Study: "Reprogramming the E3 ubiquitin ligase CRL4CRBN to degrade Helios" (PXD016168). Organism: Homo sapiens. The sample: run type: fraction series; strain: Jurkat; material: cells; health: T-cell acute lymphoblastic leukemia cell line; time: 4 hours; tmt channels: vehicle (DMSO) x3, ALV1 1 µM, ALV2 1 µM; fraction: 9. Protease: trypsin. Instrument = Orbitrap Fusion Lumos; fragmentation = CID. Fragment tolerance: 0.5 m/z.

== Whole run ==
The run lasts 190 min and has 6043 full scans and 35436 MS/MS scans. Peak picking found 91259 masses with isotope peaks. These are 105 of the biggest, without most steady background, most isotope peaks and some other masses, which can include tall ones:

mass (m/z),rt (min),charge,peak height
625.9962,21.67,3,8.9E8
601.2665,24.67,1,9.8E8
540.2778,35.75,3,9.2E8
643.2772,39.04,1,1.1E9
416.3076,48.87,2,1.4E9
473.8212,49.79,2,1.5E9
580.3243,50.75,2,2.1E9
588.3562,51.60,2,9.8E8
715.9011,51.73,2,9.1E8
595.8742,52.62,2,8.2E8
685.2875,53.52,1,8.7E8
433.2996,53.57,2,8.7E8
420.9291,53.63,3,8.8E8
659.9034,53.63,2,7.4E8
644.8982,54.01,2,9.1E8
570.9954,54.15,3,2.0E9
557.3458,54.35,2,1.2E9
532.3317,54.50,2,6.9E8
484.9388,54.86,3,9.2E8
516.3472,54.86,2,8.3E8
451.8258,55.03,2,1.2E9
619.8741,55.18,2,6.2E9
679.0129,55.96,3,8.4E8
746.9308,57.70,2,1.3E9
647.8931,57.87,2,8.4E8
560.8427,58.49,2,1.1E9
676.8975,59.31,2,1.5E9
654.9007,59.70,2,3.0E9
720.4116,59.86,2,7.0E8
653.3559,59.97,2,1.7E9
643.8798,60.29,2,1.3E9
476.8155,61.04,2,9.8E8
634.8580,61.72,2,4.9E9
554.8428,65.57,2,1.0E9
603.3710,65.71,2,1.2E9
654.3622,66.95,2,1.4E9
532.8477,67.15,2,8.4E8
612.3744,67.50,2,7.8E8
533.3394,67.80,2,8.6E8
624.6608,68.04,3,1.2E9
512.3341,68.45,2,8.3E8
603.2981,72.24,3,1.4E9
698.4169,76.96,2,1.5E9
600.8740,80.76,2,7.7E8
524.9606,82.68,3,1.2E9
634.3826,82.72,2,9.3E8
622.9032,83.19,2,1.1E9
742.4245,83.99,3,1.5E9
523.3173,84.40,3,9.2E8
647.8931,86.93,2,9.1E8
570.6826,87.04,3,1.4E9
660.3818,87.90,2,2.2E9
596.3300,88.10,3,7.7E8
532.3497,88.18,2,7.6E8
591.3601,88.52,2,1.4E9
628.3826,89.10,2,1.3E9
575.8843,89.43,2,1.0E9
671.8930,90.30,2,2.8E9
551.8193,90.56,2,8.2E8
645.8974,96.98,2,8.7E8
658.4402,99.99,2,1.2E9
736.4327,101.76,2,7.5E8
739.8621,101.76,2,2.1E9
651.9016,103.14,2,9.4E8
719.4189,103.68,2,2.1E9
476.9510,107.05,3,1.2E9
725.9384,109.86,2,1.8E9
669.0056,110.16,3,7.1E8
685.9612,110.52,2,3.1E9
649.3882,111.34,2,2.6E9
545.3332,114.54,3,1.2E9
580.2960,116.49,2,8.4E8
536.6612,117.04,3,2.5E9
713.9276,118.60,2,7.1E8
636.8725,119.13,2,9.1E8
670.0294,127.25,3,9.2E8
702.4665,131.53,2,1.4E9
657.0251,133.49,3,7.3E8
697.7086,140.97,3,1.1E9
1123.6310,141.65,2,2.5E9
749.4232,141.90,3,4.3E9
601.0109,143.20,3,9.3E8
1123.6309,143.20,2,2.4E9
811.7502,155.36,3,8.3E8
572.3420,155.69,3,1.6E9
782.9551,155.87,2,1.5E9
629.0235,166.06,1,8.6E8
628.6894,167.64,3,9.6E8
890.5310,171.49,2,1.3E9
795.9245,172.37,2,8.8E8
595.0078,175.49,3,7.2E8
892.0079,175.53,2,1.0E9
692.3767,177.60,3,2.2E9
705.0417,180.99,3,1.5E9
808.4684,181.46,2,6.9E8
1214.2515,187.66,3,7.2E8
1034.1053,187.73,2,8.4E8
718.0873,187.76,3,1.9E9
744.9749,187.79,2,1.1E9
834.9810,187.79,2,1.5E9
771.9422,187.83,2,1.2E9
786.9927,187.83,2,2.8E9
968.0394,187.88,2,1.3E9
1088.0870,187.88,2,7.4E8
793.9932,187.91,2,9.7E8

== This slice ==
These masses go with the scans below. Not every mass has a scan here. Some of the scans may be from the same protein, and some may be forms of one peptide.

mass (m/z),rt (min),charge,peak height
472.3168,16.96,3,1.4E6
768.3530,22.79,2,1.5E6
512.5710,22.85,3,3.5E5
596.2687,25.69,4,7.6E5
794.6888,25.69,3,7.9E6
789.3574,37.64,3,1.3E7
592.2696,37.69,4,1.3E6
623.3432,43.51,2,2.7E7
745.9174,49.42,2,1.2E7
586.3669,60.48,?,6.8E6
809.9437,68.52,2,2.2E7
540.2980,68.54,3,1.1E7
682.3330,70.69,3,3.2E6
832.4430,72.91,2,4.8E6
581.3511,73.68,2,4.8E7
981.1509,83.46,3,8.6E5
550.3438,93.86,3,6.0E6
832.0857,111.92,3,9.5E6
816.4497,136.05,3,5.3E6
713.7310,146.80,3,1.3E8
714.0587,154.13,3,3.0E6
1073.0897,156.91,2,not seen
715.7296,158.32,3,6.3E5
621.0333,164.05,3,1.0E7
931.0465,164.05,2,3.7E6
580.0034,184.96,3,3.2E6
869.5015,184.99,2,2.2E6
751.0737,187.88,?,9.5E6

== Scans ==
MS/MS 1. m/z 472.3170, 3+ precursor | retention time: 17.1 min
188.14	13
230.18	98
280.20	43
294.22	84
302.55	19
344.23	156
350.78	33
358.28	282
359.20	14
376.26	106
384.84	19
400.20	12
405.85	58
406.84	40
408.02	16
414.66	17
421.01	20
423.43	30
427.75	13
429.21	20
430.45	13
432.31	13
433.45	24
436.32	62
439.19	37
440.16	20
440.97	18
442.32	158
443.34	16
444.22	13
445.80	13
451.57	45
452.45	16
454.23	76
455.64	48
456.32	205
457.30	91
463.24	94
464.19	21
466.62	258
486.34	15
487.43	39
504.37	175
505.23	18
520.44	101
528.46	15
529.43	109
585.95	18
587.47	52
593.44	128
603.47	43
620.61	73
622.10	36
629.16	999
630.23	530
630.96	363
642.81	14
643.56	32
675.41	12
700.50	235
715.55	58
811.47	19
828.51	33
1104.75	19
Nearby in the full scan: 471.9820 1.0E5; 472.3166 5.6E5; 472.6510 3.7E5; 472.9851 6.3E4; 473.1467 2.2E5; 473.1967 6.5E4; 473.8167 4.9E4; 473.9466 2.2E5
Top candidate: (+229.16)-K(+229.16)QLGPGK(+229.16)
Confidence: highly likely, 95%
Source protein: Excitatory amino acid transporter 2 (SLC1A2, P43004)
Marked peaks: y1 at 376.26 | y2 at 433.45 | y5 at 700.50 | y5(2+) at 350.78 | b2 at 715.55 | b6(2+) at 520.44 | y4(2+) or b1(2+) at 294.22 | y1-H2O or b2(2+) at 358.28 | parent-H2O(3+) at 466.62

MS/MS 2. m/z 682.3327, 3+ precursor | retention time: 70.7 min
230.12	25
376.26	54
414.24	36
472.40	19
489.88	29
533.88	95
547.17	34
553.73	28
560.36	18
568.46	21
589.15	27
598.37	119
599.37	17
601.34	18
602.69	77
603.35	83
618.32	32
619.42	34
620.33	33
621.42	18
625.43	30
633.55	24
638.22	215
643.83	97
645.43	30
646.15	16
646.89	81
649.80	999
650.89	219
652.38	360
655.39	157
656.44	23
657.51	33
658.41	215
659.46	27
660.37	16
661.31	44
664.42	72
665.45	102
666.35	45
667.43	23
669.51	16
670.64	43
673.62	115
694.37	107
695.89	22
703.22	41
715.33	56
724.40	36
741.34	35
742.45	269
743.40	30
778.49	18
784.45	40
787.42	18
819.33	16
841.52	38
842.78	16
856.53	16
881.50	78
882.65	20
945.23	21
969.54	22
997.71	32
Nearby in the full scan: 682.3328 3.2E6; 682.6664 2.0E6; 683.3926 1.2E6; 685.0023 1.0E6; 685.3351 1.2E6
Top candidate: (+229.16)-AGNWPGS(+79.97)PQVSGPSPAAR
Confidence: almost certain, 98%
Source protein: Mediator of RNA polymerase II transcription subunit 14 (MED14, O60244)
Marked peaks: y4 at 414.24 | y6 at 598.37 | y7 at 655.39 | y8 at 742.45 | y9 at 841.52 | y10 at 969.54 | y11(2+) at 533.88 | y14(2+) at 694.37 | b4 at 658.41 | b10(2+) at 652.38 | b11(2+) at 695.89 | y7-NH3 at 638.22 | y12-H3PO4(2+) at 568.46 | y14-H3PO4(2+) at 645.43 | b7-H3PO4 at 881.50 | b11-H3PO4(2+) at 646.89 | parent-H3PO4(3+) at 649.80 | y6 M+1 at 599.37 | y7 M+1 at 656.44 | b4 M+1 at 659.46 | y8 M+1 at 743.40 | b7-H3PO4 M+1 at 882.65

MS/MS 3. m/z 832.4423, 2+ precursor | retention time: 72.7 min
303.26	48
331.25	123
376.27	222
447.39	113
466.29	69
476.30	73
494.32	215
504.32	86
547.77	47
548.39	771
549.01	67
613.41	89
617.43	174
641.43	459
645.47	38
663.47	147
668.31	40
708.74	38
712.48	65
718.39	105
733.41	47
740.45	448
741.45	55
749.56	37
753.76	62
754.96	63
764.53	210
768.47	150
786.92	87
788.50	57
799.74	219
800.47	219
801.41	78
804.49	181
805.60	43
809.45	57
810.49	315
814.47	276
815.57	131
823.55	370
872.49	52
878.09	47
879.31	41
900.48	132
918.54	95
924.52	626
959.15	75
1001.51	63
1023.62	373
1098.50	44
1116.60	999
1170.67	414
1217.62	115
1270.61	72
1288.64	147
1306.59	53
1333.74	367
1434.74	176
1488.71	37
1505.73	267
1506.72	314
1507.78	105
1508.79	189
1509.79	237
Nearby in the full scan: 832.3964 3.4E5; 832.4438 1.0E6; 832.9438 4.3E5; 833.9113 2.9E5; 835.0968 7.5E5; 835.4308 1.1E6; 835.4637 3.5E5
Top candidate: (+229.16)-TYFVC(+57.02)TDTAK(+229.16)
Confidence: almost certain, 99%
Source protein: Adenylate cyclase type 7 (ADCY7, P51828)
Marked peaks: y1 at 376.27 | y2 at 447.39 | y3 at 548.39 | y4 at 663.47 | y5 at 764.53 | y6 at 924.52 | y7 at 1023.62 | y8 at 1170.67 | y9 at 1333.74 | b1 at 331.25 | b2 at 494.32 | b3 at 641.43 | b4 at 740.45 | b5 at 900.48 | b6 at 1001.51 | b7 at 1116.60 | b8 at 1217.62 | b9 at 1288.64 | y4-H2O at 645.47 | b2-H2O at 476.30 | b7-H2O at 1098.50 | b9-H2O at 1270.61 | a1 at 303.26 | a2 at 466.29 | a3 at 613.41 | a4 at 712.48 | a5 at 872.49 | parent-H2O(2+) at 823.55 | b4 M+1 at 741.45

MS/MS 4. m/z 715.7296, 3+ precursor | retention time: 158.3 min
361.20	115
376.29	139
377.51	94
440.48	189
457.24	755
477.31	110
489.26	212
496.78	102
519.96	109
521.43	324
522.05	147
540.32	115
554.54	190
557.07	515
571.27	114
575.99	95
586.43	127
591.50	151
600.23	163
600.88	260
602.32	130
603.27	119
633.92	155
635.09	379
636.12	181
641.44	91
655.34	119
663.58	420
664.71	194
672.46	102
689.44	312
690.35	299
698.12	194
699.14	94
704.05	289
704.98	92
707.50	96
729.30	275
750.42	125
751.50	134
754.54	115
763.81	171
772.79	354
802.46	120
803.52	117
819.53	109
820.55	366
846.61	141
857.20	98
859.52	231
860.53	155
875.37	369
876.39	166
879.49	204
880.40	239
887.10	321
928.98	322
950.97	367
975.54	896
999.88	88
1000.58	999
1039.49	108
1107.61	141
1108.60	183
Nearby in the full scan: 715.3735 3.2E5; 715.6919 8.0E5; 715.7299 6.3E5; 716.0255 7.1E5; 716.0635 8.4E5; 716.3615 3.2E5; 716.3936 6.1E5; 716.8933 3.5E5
Top candidate: (+229.16)-NIAIISEAASSGISLQADR
Confidence: highly likely, 90%
Source protein: Protein strawberry notch homolog 1 (SBNO1, A3KN83)
Marked peaks: y3 at 361.20 | y4 at 489.26 | y5 at 602.32 | y6 at 689.44 | y7 at 802.46 | y8 at 859.52 | b2 at 457.24 | b4 at 641.44 | b5 at 754.54 | b9(2+) at 557.07 | b14(2+) at 772.79 | b17(2+) at 928.98 | b11-H2O(2+) at 635.09 | b12-H2O(2+) at 663.58 | b12(2+) or y6-NH3 at 672.46 | y8 M+1 at 860.53

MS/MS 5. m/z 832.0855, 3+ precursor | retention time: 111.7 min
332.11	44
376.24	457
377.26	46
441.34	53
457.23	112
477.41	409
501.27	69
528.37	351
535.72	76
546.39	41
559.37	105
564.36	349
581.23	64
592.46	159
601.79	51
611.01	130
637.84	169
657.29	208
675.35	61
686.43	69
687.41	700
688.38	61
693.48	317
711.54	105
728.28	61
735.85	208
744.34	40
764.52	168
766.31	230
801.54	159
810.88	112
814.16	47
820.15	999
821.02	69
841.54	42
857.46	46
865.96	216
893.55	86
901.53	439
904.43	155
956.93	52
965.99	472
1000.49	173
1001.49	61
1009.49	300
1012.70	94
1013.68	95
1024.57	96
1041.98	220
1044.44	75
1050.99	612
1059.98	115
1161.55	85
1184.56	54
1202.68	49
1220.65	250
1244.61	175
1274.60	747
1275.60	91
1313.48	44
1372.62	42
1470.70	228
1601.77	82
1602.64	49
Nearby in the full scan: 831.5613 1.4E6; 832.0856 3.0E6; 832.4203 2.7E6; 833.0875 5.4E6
Top candidate: (+229.16)-VTEQPGC(+57.02)C(+57.02)LPVMEAESTK(+229.16)
Confidence: almost certain, 99%
Source protein: AP-4 complex subunit epsilon-1 (AP4E1, Q9UPM8)
Marked peaks: y1 at 376.24 | y2 at 477.41 | y3 at 564.36 | y4 at 693.48 | y5 at 764.52 | y6 at 893.55 | y7 at 1024.57 | y9 at 1220.65 | y9(2+) at 611.01 | y14(2+) at 904.43 | b3 at 559.37 | b4 at 687.41 | b6 at 841.54 | b7(2+) at 501.27 | b8 at 1161.55 | b8(2+) at 581.23 | b9 at 1274.60 | b9(2+) at 637.84 | b10(2+) at 686.43 | b11 at 1470.70 | b11(2+) at 735.85 | b12 at 1601.77 | b12(2+) at 801.54 | b13(2+) at 865.96 | b14(2+) at 901.53 | b15(2+) at 965.99 | b16(2+) at 1009.49 | b17(2+) at 1059.98 | y3-H2O at 546.39 | y4-H2O at 675.35 | y9-H2O at 1202.68 | y9-H2O(2+) at 601.79 | b15-H2O(2+) at 956.93 | b16-H2O(2+) at 1000.49 | b17-H2O(2+) at 1050.99 | y1 M+1 at 377.26 | b4 M+1 at 688.38 | b9 M+1 at 1275.60 | b12 M+1 at 1602.64

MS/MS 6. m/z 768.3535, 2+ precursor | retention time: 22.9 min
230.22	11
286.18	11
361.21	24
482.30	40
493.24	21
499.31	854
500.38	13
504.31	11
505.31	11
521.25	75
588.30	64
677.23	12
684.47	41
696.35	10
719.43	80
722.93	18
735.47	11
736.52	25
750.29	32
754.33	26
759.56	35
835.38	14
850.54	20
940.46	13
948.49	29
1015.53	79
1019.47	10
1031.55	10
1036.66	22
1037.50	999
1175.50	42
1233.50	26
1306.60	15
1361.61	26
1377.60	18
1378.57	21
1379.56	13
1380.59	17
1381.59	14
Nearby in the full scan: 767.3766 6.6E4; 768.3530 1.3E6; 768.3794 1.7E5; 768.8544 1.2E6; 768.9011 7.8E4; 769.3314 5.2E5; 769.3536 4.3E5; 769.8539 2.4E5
Top candidate: (+229.16)-MC(+57.02)PGC(+57.02)SDPVQR
Confidence: almost certain, 99%
Source protein: E3 ubiquitin-protein ligase Hakai (CBLL1, Q75N03)
Marked peaks: y4 at 499.31 | y9 at 1015.53 | y10 at 1175.50 | y10(2+) at 588.30 | b1 at 361.21 | b2 at 521.25 | b5 at 835.38 | b7 at 1037.50 | b9 at 1233.50 | b10 at 1361.61 | y4-NH3 at 482.30 | y6-NH3 at 684.47 | a2 at 493.24 | parent-H2O(2+) at 759.56 | y4 M+1 at 500.38

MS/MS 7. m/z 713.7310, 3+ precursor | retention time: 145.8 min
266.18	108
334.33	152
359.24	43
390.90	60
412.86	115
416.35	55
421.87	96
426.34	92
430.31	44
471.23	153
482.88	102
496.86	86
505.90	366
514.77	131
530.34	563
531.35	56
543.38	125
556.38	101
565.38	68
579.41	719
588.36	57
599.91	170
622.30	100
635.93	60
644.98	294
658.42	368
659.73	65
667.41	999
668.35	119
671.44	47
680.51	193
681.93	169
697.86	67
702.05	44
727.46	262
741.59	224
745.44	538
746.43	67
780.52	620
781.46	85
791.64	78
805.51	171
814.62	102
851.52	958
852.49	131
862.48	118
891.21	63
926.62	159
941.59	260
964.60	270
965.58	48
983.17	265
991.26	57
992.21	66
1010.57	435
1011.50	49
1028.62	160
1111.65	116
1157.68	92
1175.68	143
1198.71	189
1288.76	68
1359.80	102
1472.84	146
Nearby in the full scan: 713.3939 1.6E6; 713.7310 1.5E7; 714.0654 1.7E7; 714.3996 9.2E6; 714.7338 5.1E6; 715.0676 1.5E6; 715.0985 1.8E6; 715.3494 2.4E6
Top candidate: (+229.16)-EAIDSPVSFLALHNQIR
Confidence: almost certain, 99%
Source protein: Regulator of nonsense transcripts 1 (UPF1, Q92900)
Marked peaks: y3 at 416.35 | y4 at 530.34 | y5 at 667.41 | y5(2+) at 334.33 | y6 at 780.52 | y6(2+) at 390.90 | y7 at 851.52 | y7(2+) at 426.34 | y8 at 964.60 | y8(2+) at 482.88 | y9 at 1111.65 | y9(2+) at 556.38 | y10 at 1198.71 | y10(2+) at 599.91 | y12(2+) at 697.86 | y13(2+) at 741.59 | y16(2+) at 891.21 | b1 at 359.24 | b2 at 430.31 | b3 at 543.38 | b4 at 658.42 | b5 at 745.44 | b6(2+) at 421.87 | b7 at 941.59 | b8 at 1028.62 | b8(2+) at 514.77 | b9 at 1175.68 | b9(2+) at 588.36 | b10 at 1288.76 | b10(2+) at 644.98 | b11 at 1359.80 | b11(2+) at 680.51 | b12 at 1472.84 | b13(2+) at 805.51 | b14(2+) at 862.48 | b15(2+) at 926.62 | b16(2+) at 983.17 | b5-H2O at 727.46 | b8-H2O at 1010.57 | b8-H2O(2+) at 505.90 | b9-H2O at 1157.68 | b9-H2O(2+) at 579.41 | b10-H2O(2+) at 635.93 | b11-H2O(2+) at 671.44 | y4 M+1 at 531.35 | y5 M+1 at 668.35 | b5 M+1 at 746.43 | y6 M+1 at 781.46 | y7 M+1 at 852.49 | y8 M+1 at 965.58 | b8-H2O M+1 at 1011.50

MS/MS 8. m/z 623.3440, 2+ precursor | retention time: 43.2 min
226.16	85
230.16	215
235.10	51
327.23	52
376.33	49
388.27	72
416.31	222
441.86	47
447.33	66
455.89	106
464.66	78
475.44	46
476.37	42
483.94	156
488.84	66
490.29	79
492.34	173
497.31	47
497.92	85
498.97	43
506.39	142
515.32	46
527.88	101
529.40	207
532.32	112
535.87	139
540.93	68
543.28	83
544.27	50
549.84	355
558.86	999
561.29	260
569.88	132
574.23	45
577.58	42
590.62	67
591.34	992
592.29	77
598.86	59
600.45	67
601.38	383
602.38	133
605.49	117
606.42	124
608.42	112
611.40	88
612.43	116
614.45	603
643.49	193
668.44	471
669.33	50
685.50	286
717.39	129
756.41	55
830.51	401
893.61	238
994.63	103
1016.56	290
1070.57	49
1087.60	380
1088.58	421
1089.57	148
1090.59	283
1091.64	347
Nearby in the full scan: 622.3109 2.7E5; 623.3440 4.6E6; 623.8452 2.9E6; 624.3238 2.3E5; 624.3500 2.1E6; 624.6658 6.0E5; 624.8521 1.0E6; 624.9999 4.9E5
Top candidate: (+229.16)-WIRPQTSE
Confidence: almost certain, 99%
Source protein: Zinc finger CCCH domain-containing protein 14 (ZC3H14, Q6PJT7)
Marked peaks: y2 at 235.10 | y5 at 561.29 | y6 at 717.39 | y7 at 830.51 | b1 at 416.31 | b2 at 529.40 | b3 at 685.50 | b5(2+) at 455.89 | b6(2+) at 506.39 | b7(2+) at 549.84 | y5-H2O at 543.28 | b3-NH3 at 668.44 | b5-NH3 at 893.61 | b6-NH3 at 994.63 | a1 at 388.27 | parent-H2O(2+) at 614.45 | b3-NH3 M+1 at 669.33

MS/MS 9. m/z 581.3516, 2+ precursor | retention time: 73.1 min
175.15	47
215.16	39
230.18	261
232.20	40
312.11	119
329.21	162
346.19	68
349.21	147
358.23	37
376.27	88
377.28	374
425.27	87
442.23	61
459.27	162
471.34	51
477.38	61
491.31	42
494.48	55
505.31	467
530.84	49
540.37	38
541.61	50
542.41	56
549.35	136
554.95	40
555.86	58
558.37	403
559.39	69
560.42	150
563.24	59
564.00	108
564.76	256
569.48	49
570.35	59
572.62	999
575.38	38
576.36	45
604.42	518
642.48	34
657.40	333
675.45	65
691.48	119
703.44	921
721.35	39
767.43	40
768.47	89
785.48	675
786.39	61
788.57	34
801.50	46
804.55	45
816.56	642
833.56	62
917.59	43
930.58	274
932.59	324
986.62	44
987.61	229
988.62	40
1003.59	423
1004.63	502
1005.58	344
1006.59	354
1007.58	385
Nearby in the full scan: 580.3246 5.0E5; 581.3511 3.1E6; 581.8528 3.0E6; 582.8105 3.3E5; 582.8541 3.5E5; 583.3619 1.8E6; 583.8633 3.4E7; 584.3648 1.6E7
Top candidate: (+229.16)-FQVVINGR
Confidence: almost certain, 99%
Source protein: Double-stranded RNA-specific adenosine deaminase (ADAR, P55265)
Marked peaks: y1 at 175.15 | y2 at 232.20 | y3 at 346.19 | y4 at 459.27 | y4(2+) at 230.18 | y5 at 558.37 | y6 at 657.40 | y7 at 785.48 | b1 at 377.28 | b2 at 505.31 | b3 at 604.42 | b4 at 703.44 | b5 at 816.56 | b6 at 930.58 | b7 at 987.61 | y2-NH3 at 215.16 | y4-NH3 at 442.23 | y5-H2O at 540.37 | y7-H2O at 767.43 | y7-NH3 at 768.47 | a1 at 349.21 | a2 at 477.38 | a3 at 576.36 | a4 at 675.45 | a5 at 788.57 | y3-NH3 or y6(2+) at 329.21 | parent-H2O(2+) at 572.62 | y5 M+1 at 559.39 | y7 M+1 at 786.39 | b7 M+1 at 988.62

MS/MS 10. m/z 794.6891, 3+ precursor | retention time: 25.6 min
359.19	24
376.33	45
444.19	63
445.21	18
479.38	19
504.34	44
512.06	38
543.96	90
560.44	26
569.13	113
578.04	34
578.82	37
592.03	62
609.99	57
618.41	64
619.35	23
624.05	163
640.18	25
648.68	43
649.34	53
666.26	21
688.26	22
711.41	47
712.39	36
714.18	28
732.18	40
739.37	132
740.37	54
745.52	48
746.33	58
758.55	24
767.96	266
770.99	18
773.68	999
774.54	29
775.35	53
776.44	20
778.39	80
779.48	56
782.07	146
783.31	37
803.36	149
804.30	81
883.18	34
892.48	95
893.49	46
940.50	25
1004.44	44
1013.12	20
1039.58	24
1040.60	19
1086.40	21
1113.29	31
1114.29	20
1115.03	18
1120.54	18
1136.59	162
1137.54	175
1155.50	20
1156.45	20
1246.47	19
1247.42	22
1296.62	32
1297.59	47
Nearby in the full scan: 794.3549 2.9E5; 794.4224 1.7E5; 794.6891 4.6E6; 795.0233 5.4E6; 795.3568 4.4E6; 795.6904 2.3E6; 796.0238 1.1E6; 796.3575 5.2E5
Top candidate: (+229.16)-EM(+15.99)C(+57.02)HPGEC(+57.02)PFNC(+57.02)NQK(+229.16)
Confidence: almost certain, 99%
Source protein: NF-X1-type zinc finger protein NFXL1 (NFXL1, Q6ZNB6)
Marked peaks: y1 at 376.33 | y2 at 504.34 | y3 at 618.41 | y4 at 778.39 | y5 at 892.48 | y6 at 1039.58 | y7 at 1136.59 | y7(2+) at 569.13 | y8 at 1296.62 | b1 at 359.19 | b3 at 666.26 | b4 at 803.36 | b7 at 1086.40 | b7(2+) at 543.96 | b8 at 1246.47 | b8(2+) at 624.05 | a4 at 775.35 | y3 M+1 at 619.35 | b4 M+1 at 804.30 | y5 M+1 at 893.49 | y6 M+1 at 1040.60

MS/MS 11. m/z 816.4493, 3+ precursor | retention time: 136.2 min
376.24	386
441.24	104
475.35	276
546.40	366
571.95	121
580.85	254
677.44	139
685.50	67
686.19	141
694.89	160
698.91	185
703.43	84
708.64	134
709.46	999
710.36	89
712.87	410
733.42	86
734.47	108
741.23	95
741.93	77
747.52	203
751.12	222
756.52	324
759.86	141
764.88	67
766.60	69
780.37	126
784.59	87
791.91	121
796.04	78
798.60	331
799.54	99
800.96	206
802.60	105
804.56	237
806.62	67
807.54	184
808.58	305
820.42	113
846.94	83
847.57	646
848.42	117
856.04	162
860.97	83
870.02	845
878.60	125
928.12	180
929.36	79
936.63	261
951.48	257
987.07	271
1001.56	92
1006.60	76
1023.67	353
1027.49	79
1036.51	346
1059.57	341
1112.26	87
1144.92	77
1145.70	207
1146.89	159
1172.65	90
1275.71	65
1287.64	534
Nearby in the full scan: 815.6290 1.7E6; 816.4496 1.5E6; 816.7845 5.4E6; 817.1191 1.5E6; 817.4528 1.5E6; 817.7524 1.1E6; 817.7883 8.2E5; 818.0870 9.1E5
Top candidate: (+229.16)-FTAQGLPDLN(+0.98)HSQVYAVK(+229.16)
Confidence: almost certain, 99%
Source protein: Regulator of nonsense transcripts 1 (UPF1, Q92900)
Marked peaks: y1 at 376.24 | y2 at 475.35 | y3 at 546.40 | y4 at 709.46 | y5 at 808.58 | y6 at 936.63 | y7 at 1023.67 | y8(2+) at 580.85 | y9 at 1275.71 | y10(2+) at 694.89 | y12(2+) at 800.96 | b4 at 677.44 | b5 at 734.47 | b6 at 847.57 | b8 at 1059.57 | b9 at 1172.65 | b10 at 1287.64 | b11(2+) at 712.87 | b12(2+) at 756.52 | b13(2+) at 820.42 | b14(2+) at 870.02 | b15(2+) at 951.48 | b16(2+) at 987.07 | y7-NH3 at 1006.60 | y12-H2O(2+) at 791.91 | b12-H2O(2+) at 747.52 | b14-H2O(2+) at 860.97 | b17(2+) or y17(2+) at 1036.51 | y4 M+1 at 710.36 | b6 M+1 at 848.42

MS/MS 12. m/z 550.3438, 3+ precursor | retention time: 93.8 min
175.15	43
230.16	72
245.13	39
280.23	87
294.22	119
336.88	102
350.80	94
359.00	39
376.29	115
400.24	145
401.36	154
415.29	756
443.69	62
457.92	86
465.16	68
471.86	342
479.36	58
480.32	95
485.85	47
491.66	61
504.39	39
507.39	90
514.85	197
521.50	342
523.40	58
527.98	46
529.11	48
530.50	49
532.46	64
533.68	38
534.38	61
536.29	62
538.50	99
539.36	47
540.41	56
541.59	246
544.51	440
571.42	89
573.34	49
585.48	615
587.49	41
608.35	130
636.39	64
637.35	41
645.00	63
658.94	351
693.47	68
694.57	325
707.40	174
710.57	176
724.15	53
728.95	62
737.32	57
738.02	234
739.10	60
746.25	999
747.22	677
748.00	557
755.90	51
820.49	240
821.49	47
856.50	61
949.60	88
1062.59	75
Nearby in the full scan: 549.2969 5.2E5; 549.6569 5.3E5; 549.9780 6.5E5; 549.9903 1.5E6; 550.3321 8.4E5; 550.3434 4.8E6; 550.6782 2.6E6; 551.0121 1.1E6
Top candidate: (+229.16)-K(+229.16)IEIVQFASR
Confidence: almost certain, 99%
Source protein: Mediator of RNA polymerase II transcription subunit 14 (MED14, O60244)
Marked peaks: y1 at 175.15 | y4 at 480.32 | y5 at 608.35 | y6 at 707.40 | y7 at 820.49 | y8 at 949.60 | y9 at 1062.59 | b1 at 587.49 | b1(2+) at 294.22 | b2(2+) at 350.80 | b3(2+) at 415.29 | b4(2+) at 471.86 | b5(2+) at 521.50 | b6(2+) at 585.48 | b7(2+) at 658.94 | b8(2+) at 694.57 | b9(2+) at 738.02 | y2-NH3 at 245.13 | parent-H2O(3+) at 544.51 | y7 M+1 at 821.49

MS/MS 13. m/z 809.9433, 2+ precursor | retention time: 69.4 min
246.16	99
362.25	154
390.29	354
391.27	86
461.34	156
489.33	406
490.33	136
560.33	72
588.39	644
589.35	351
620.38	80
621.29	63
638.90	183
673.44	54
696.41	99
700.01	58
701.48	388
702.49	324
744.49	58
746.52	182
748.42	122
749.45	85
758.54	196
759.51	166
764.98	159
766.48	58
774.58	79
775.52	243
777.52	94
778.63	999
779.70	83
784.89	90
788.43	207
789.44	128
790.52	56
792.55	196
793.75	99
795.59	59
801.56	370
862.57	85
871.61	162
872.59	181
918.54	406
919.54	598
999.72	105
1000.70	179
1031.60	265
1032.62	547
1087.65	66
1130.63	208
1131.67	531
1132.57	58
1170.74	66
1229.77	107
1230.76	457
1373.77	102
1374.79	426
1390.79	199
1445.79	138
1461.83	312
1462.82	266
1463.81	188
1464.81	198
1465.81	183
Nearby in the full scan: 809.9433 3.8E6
Top candidate: (+229.16)-C(+57.02)VVIGLQSTGEAR
Confidence: almost certain, 99%
Source protein: Protein strawberry notch homolog 1 (SBNO1, A3KN83) (or a close relative)
Marked peaks: y2 at 246.16 | y6 at 620.38 | y7 at 748.42 | y9 at 918.54 | y10 at 1031.60 | y11 at 1130.63 | y12 at 1229.77 | b1 at 390.29 | b2 at 489.33 | b3 at 588.39 | b4 at 701.48 | b5 at 758.54 | b6 at 871.61 | b7 at 999.72 | b11 at 1373.77 | b9-NH3 at 1170.74 | a1 at 362.25 | a2 at 461.34 | a3 at 560.33 | a4 at 673.44 | b1 M+1 at 391.27 | b2 M+1 at 490.33

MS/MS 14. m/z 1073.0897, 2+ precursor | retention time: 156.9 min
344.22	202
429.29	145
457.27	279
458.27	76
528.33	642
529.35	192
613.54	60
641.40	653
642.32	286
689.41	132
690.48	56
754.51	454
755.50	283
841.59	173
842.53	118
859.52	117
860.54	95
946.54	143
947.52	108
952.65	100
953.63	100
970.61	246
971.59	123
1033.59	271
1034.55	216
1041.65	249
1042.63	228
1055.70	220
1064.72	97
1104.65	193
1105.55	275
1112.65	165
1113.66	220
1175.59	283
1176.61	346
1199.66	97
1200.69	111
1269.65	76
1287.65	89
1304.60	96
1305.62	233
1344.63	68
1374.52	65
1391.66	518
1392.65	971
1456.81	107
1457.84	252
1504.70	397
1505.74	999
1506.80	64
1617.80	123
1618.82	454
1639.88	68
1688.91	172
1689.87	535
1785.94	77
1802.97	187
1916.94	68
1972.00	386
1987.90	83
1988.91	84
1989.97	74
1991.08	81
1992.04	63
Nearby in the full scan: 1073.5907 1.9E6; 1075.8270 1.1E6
The same neutral mass as scan 4, at another charge. The peaks in common include scan 4's b2, b4, b5, y6 and y8.
Top candidate: (+229.16)-NIAIISEAASSGISLQADR
Confidence: almost certain, 99%
Source protein: Protein strawberry notch homolog 1 (SBNO1, A3KN83)
Marked peaks: y6 at 689.41 | y8 at 859.52 | y9 at 946.54 | y10 at 1033.59 | y11 at 1104.65 | y12 at 1175.59 | y13 at 1304.60 | y14 at 1391.66 | y15 at 1504.70 | y16 at 1617.80 | y17 at 1688.91 | b1 at 344.22 | b2 at 457.27 | b3 at 528.33 | b4 at 641.40 | b5 at 754.51 | b6 at 841.59 | b7 at 970.61 | b8 at 1041.65 | b9 at 1112.65 | b10 at 1199.66 | b13 at 1456.81 | y13-NH3 at 1287.65 | y14-NH3 at 1374.52 | b7-H2O at 952.65 | b11-NH3 at 1269.65 | b15-NH3 at 1639.88 | a2 at 429.29 | a4 at 613.54 | b2 M+1 at 458.27 | b3 M+1 at 529.35 | b4 M+1 at 642.32 | y6 M+1 at 690.48 | b5 M+1 at 755.50 | b6 M+1 at 842.53 | y9 M+1 at 947.52 | b7 M+1 at 971.59 | y10 M+1 at 1034.55

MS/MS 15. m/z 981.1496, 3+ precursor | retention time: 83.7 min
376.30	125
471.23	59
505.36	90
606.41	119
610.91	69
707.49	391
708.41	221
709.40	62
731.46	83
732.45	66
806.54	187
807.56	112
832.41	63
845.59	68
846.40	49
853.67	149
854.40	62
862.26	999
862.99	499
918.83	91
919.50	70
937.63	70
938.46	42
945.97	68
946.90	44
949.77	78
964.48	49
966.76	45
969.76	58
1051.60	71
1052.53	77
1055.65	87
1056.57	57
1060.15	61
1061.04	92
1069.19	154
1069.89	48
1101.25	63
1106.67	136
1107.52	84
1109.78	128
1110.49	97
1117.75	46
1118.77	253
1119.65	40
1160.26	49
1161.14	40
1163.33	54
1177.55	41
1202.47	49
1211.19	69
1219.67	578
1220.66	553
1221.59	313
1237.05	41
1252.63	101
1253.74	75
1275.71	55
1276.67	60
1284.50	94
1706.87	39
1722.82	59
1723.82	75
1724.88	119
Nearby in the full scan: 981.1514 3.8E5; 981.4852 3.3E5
Top candidate: RNAEFLTC(+57.02)NIPTSNASNNMVTTEK(+229.16)
Confidence: almost certain, 99%
Source protein: Double-stranded RNA-specific adenosine deaminase (ADAR, P55265)
Marked peaks: y1 at 376.30 | y2 at 505.36 | y3 at 606.41 | y4 at 707.49 | y5 at 806.54 | y6 at 937.63 | y7 at 1051.60 | y9 at 1252.63 | y14 at 1722.82 | y14(2+) at 862.26 | y15(2+) at 918.83 | y17(2+) at 1055.65 | b4 at 471.23 | b6 at 731.46 | b7 at 832.41 | b10 at 1219.67 | b15(2+) at 845.59 | b17(2+) at 945.97 | y6-H2O at 919.50 | a8 at 964.48 | y4 M+1 at 708.41 | y5 M+1 at 807.56 | y6 M+1 at 938.46 | b10 M+1 at 1220.66 | y9 M+1 at 1253.74 | y14 M+1 at 1723.82

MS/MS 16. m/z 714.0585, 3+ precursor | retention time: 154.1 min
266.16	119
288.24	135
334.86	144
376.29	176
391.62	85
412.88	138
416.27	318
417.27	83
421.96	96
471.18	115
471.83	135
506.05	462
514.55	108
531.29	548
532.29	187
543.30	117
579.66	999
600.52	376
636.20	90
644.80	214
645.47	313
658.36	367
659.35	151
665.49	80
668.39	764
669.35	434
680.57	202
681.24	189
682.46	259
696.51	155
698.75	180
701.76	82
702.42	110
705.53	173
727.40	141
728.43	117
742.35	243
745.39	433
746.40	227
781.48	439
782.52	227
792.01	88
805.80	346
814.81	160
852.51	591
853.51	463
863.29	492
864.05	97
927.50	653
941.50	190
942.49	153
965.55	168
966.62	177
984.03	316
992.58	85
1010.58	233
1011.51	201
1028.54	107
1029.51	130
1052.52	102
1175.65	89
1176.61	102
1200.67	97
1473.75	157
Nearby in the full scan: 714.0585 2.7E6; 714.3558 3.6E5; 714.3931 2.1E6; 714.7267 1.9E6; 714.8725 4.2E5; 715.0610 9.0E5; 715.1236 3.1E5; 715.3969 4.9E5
Relative to scan 7, this peptide measures about 0.98 Da heavier. Recurring here: scan 7's b5, b7, b8, b9, b10(2+), b11(2+), b13(2+) and y3.
Top candidate: (+229.16)-EAIDSPVSFLALHN(+0.98)QIR
Confidence: highly likely, 95%
Source protein: Regulator of nonsense transcripts 1 (UPF1, Q92900)
Marked peaks: y2 at 288.24 | y3 at 416.27 | y4 at 531.29 | y4(2+) at 266.16 | y5 at 668.39 | y5(2+) at 334.86 | y6 at 781.48 | y7 at 852.51 | y8 at 965.55 | y10(2+) at 600.52 | y12(2+) at 698.75 | y13(2+) at 742.35 | b3 at 543.30 | b4 at 658.36 | b5 at 745.39 | b7 at 941.50 | b8 at 1028.54 | b9 at 1175.65 | b10(2+) at 644.80 | b11(2+) at 680.57 | b13(2+) at 805.80 | b14(2+) at 863.29 | b16(2+) at 984.03 | b5-H2O at 727.40 | b8-H2O at 1010.58 | b8-H2O(2+) at 506.05 | y3 M+1 at 417.27 | y4 M+1 at 532.29 | b4 M+1 at 659.35 | y5 M+1 at 669.35 | b5 M+1 at 746.40 | y6 M+1 at 782.52

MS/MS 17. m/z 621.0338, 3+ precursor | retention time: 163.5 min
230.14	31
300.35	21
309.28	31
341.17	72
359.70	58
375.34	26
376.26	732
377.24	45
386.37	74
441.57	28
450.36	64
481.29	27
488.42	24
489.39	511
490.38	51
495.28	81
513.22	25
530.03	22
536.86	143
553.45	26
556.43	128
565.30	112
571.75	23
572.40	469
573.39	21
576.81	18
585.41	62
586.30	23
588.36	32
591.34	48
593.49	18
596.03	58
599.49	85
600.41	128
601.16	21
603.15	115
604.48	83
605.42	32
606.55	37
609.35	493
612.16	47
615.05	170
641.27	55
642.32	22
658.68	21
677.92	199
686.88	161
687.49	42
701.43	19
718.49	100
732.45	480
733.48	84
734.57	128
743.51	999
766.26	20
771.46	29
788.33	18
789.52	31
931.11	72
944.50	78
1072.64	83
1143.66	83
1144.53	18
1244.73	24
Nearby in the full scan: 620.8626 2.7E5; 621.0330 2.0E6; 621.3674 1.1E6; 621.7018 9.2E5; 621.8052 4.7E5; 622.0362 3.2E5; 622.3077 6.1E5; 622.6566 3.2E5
Top candidate: (+229.16)-LELFPDQATQLK(+229.16)
Confidence: almost certain, 99%
Source protein: Mediator of RNA polymerase II transcription subunit 14 (MED14, O60244)
Marked peaks: y1 at 376.26 | y2 at 489.39 | y3(2+) at 309.28 | y4 at 718.49 | y5 at 789.52 | y8(2+) at 565.30 | b3 at 585.41 | b4 at 732.45 | b6 at 944.50 | b7 at 1072.64 | b7(2+) at 536.86 | b8 at 1143.66 | b8(2+) at 572.40 | b9 at 1244.73 | b11(2+) at 743.51 | y3-H2O at 599.49 | y3-NH3 at 600.41 | y5-H2O at 771.46 | y6-H2O(2+) at 450.36 | y8-H2O(2+) at 556.43 | b10-H2O(2+) at 677.92 | b11-H2O(2+) at 734.57 | parent-H2O(3+) at 615.05 | y1 M+1 at 377.24 | y2 M+1 at 490.38 | b3 M+1 at 586.30 | b4 M+1 at 733.48 | b8 M+1 at 1144.53

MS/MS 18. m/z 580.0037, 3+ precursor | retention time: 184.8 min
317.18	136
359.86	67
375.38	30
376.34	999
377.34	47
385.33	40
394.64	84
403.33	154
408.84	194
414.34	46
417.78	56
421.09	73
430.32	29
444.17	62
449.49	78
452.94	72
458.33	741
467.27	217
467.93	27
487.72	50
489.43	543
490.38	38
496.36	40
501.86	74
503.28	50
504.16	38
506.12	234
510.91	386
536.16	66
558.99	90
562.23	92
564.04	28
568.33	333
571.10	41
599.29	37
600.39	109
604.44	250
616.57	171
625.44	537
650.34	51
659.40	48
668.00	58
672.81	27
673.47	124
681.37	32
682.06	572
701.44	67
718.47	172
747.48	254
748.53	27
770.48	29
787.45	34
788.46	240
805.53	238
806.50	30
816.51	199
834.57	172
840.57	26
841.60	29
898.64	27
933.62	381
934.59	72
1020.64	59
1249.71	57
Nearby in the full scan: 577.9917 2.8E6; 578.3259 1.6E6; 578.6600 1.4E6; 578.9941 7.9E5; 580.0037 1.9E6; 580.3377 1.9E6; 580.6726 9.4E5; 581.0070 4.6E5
Top candidate: (+229.16)-ALWFSVSNDLK(+229.16)
Confidence: almost certain, 99%
Source protein: Protein strawberry notch homolog 1 (SBNO1, A3KN83) (or a close relative)
Marked peaks: y1 at 376.34 | y2 at 489.43 | y3 at 604.44 | y4 at 718.47 | y4(2+) at 359.86 | y5 at 805.53 | y5(2+) at 403.33 | y6(2+) at 452.94 | y7(2+) at 496.36 | b2 at 414.34 | b3 at 600.39 | b4 at 747.48 | b5 at 834.57 | b5(2+) at 417.78 | b6 at 933.62 | b6(2+) at 467.27 | b7 at 1020.64 | b7(2+) at 510.91 | b9 at 1249.71 | b9(2+) at 625.44 | b10(2+) at 682.06 | y4-NH3 at 701.44 | y5-NH3 at 788.46 | b5-H2O at 816.51 | b5-H2O(2+) at 408.84 | b6-H2O(2+) at 458.33 | b7-H2O(2+) at 501.86 | b8-H2O(2+) at 558.99 | b9-H2O(2+) at 616.57 | y1 M+1 at 377.34 | y2 M+1 at 490.38 | b4 M+1 at 748.53 | y5 M+1 at 806.50 | b6 M+1 at 934.59

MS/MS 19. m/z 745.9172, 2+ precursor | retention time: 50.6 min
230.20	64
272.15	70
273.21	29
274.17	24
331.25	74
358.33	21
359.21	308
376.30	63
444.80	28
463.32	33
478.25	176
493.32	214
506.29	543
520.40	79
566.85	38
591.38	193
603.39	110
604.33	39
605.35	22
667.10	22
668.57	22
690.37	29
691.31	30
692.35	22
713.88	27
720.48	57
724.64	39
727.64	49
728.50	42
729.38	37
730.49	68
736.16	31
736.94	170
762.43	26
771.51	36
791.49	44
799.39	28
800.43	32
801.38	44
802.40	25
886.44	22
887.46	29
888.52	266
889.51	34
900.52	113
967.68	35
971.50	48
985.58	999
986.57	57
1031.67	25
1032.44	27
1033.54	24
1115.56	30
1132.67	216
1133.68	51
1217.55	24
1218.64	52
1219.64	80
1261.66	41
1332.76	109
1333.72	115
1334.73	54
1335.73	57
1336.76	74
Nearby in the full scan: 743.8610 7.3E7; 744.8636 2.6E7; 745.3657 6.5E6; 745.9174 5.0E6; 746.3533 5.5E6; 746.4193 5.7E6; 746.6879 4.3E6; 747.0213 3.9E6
Top candidate: (+229.16)-EFPPAEAGSK(+229.16)
Confidence: almost certain, 99%
Source protein: Double-stranded RNA-specific adenosine deaminase (ADAR, P55265)
Marked peaks: y1 at 376.30 | y2 at 463.32 | y3 at 520.40 | y4 at 591.38 | y5 at 720.48 | y6 at 791.49 | y7 at 888.52 | y7(2+) at 444.80 | y8 at 985.58 | y8(2+) at 493.32 | y9 at 1132.67 | y9(2+) at 566.85 | b1 at 359.21 | b2 at 506.29 | b3 at 603.39 | b5 at 771.51 | b6 at 900.52 | b7 at 971.50 | b9 at 1115.56 | y1-H2O at 358.33 | a1 at 331.25 | a2 at 478.25 | parent-H2O(2+) at 736.94 | b3 M+1 at 604.33 | y7 M+1 at 889.51 | y8 M+1 at 986.57 | y9 M+1 at 1133.68

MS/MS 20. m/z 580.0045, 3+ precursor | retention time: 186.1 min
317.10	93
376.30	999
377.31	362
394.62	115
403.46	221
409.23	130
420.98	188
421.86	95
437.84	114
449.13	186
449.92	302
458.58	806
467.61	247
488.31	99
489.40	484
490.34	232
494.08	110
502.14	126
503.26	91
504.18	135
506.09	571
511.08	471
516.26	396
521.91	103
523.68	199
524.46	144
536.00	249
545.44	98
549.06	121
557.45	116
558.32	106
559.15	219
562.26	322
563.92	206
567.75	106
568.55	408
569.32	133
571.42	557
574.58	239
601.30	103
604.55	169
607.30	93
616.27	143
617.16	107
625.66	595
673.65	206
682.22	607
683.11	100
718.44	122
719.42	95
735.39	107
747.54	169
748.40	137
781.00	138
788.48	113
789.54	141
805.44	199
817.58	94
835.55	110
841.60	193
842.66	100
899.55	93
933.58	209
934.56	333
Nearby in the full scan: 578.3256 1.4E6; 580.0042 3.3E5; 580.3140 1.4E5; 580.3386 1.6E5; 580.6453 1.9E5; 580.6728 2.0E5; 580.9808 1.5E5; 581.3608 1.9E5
The same precursor as scan 18. Shared peaks include scan 18's b9(2+), b10(2+), y1, y2, y3, y4, y5 and y5(2+).
Top candidate: (+229.16)-ALWFSVSNDLK(+229.16)
Confidence: almost certain, 99%
Source protein: Protein strawberry notch homolog 1 (SBNO1, A3KN83) (or a close relative)
Marked peaks: y1 at 376.30 | y2 at 489.40 | y3 at 604.55 | y4 at 718.44 | y5 at 805.44 | y5(2+) at 403.46 | b4 at 747.54 | b6 at 933.58 | b6(2+) at 467.61 | b7(2+) at 511.08 | b8(2+) at 567.75 | b9(2+) at 625.66 | b10(2+) at 682.22 | b6-H2O(2+) at 458.58 | y1 M+1 at 377.31

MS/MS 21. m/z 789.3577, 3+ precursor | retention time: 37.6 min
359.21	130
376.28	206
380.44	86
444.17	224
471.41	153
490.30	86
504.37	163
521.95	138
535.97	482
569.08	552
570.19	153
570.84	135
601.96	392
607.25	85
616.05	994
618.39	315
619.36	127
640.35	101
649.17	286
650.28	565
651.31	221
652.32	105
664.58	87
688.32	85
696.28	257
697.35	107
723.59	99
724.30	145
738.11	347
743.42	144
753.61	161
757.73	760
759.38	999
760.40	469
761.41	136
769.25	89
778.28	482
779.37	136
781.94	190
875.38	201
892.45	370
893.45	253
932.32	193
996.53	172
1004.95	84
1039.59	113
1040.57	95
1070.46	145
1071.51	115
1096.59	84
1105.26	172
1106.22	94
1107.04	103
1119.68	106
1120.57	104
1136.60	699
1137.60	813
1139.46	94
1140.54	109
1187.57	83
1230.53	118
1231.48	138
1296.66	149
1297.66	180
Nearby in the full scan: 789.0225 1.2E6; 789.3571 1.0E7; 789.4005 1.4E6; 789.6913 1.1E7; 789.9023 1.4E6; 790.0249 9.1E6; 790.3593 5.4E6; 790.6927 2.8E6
Compared with scan 10, the neutral mass is about 15.99 Da lighter. Recurring here: that scan's y2, y3, y4, y5, y6, y7, y7(2+) and y8. Shifted by that mass, divided by the ion's charge: that scan's b3 to 650.28, b7 to 1070.46, b7(2+) to 535.97, b8 to 1230.53, b8(2+) to 616.05.
Top candidate: (+229.16)-EMC(+57.02)HPGEC(+57.02)PFNC(+57.02)NQK(+229.16)
Confidence: almost certain, 99%
Source protein: NF-X1-type zinc finger protein NFXL1 (NFXL1, Q6ZNB6)
Marked peaks: y1 at 376.28 | y2 at 504.37 | y3 at 618.39 | y4 at 778.28 | y5 at 892.45 | y6 at 1039.59 | y7 at 1136.60 | y7(2+) at 569.08 | y8 at 1296.66 | b1 at 359.21 | b2 at 490.30 | b3 at 650.28 | b6(2+) at 471.41 | b7 at 1070.46 | b7(2+) at 535.97 | b8 at 1230.53 | b8(2+) at 616.05 | b10(2+) at 738.11 | b13(2+) at 932.32 | a4 at 759.38 | y3 M+1 at 619.36 | b3 M+1 at 651.31 | y4 M+1 at 779.37 | y5 M+1 at 893.45 | y6 M+1 at 1040.57 | b7 M+1 at 1071.51

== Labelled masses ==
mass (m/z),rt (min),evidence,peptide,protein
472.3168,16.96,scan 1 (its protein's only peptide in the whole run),(+229.16)-K(+229.16)QLGPGK(+229.16),SLC1A2 (rests on one peptide)
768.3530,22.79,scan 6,(+229.16)-MC(+57.02)PGC(+57.02)SDPVQR,CBLL1
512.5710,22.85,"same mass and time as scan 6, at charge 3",(+229.16)-MC(+57.02)PGC(+57.02)SDPVQR,CBLL1
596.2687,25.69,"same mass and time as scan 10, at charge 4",(+229.16)-EM(+15.99)C(+57.02)HPGEC(+57.02)PFNC(+57.02)NQK(+229.16),NFXL1
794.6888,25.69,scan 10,(+229.16)-EM(+15.99)C(+57.02)HPGEC(+57.02)PFNC(+57.02)NQK(+229.16),NFXL1
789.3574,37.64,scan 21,(+229.16)-EMC(+57.02)HPGEC(+57.02)PFNC(+57.02)NQK(+229.16),NFXL1
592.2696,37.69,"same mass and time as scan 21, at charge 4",(+229.16)-EMC(+57.02)HPGEC(+57.02)PFNC(+57.02)NQK(+229.16),NFXL1
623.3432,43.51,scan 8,(+229.16)-WIRPQTSE,ZC3H14
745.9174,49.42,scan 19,(+229.16)-EFPPAEAGSK(+229.16),ADAR
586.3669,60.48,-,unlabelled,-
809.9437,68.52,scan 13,(+229.16)-C(+57.02)VVIGLQSTGEAR,SBNO1 (or a close relative)
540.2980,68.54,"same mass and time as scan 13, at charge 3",(+229.16)-C(+57.02)VVIGLQSTGEAR,SBNO1 (or a close relative)
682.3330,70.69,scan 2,(+229.16)-AGNWPGS(+79.97)PQVSGPSPAAR,MED14
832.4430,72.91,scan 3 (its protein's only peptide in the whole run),(+229.16)-TYFVC(+57.02)TDTAK(+229.16),ADCY7 (rests on one peptide)
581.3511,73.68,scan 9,(+229.16)-FQVVINGR,ADAR
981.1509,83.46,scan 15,RNAEFLTC(+57.02)NIPTSNASNNMVTTEK(+229.16),ADAR
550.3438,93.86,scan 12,(+229.16)-K(+229.16)IEIVQFASR,MED14
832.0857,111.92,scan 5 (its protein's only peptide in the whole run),(+229.16)-VTEQPGC(+57.02)C(+57.02)LPVMEAESTK(+229.16),AP4E1 (rests on one peptide)
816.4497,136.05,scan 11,(+229.16)-FTAQGLPDLN(+0.98)HSQVYAVK(+229.16),UPF1
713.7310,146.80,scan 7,(+229.16)-EAIDSPVSFLALHNQIR,UPF1
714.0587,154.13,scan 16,(+229.16)-EAIDSPVSFLALHN(+0.98)QIR,UPF1
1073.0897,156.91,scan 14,(+229.16)-NIAIISEAASSGISLQADR,SBNO1
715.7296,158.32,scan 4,(+229.16)-NIAIISEAASSGISLQADR,SBNO1
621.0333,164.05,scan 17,(+229.16)-LELFPDQATQLK(+229.16),MED14
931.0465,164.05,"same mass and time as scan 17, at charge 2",(+229.16)-LELFPDQATQLK(+229.16),MED14
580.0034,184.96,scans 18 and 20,(+229.16)-ALWFSVSNDLK(+229.16),SBNO1 (or a close relative)
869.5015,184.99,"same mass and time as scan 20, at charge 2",(+229.16)-ALWFSVSNDLK(+229.16),SBNO1 (or a close relative)
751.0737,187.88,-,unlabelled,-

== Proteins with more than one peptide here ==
- Scans 2, 12 and 17: 3 peptides of Mediator of RNA polymerase II transcription subunit 14 (MED14, O60244). These scans cover residues 82-91, 1106-1123 and 1322-1333 of its 1454 residues.
- Scans 4, 13, 14, 18 and 20: 3 peptides of Protein strawberry notch homolog 1 (SBNO1, A3KN83). These scans cover residues 346-356, 626-638 and 934-952 of its 1393 residues. 2 of the peptides could also come from a close relative.
- Scans 7, 11 and 16: 2 peptides of Regulator of nonsense transcripts 1 (UPF1, Q92900). These scans cover residues 474-491 and 561-577 of its 1129 residues.
- Scans 9, 15 and 19: 3 peptides of Double-stranded RNA-specific adenosine deaminase (ADAR, P55265). These scans cover residues 385-408 and 537-554 of its 1226 residues.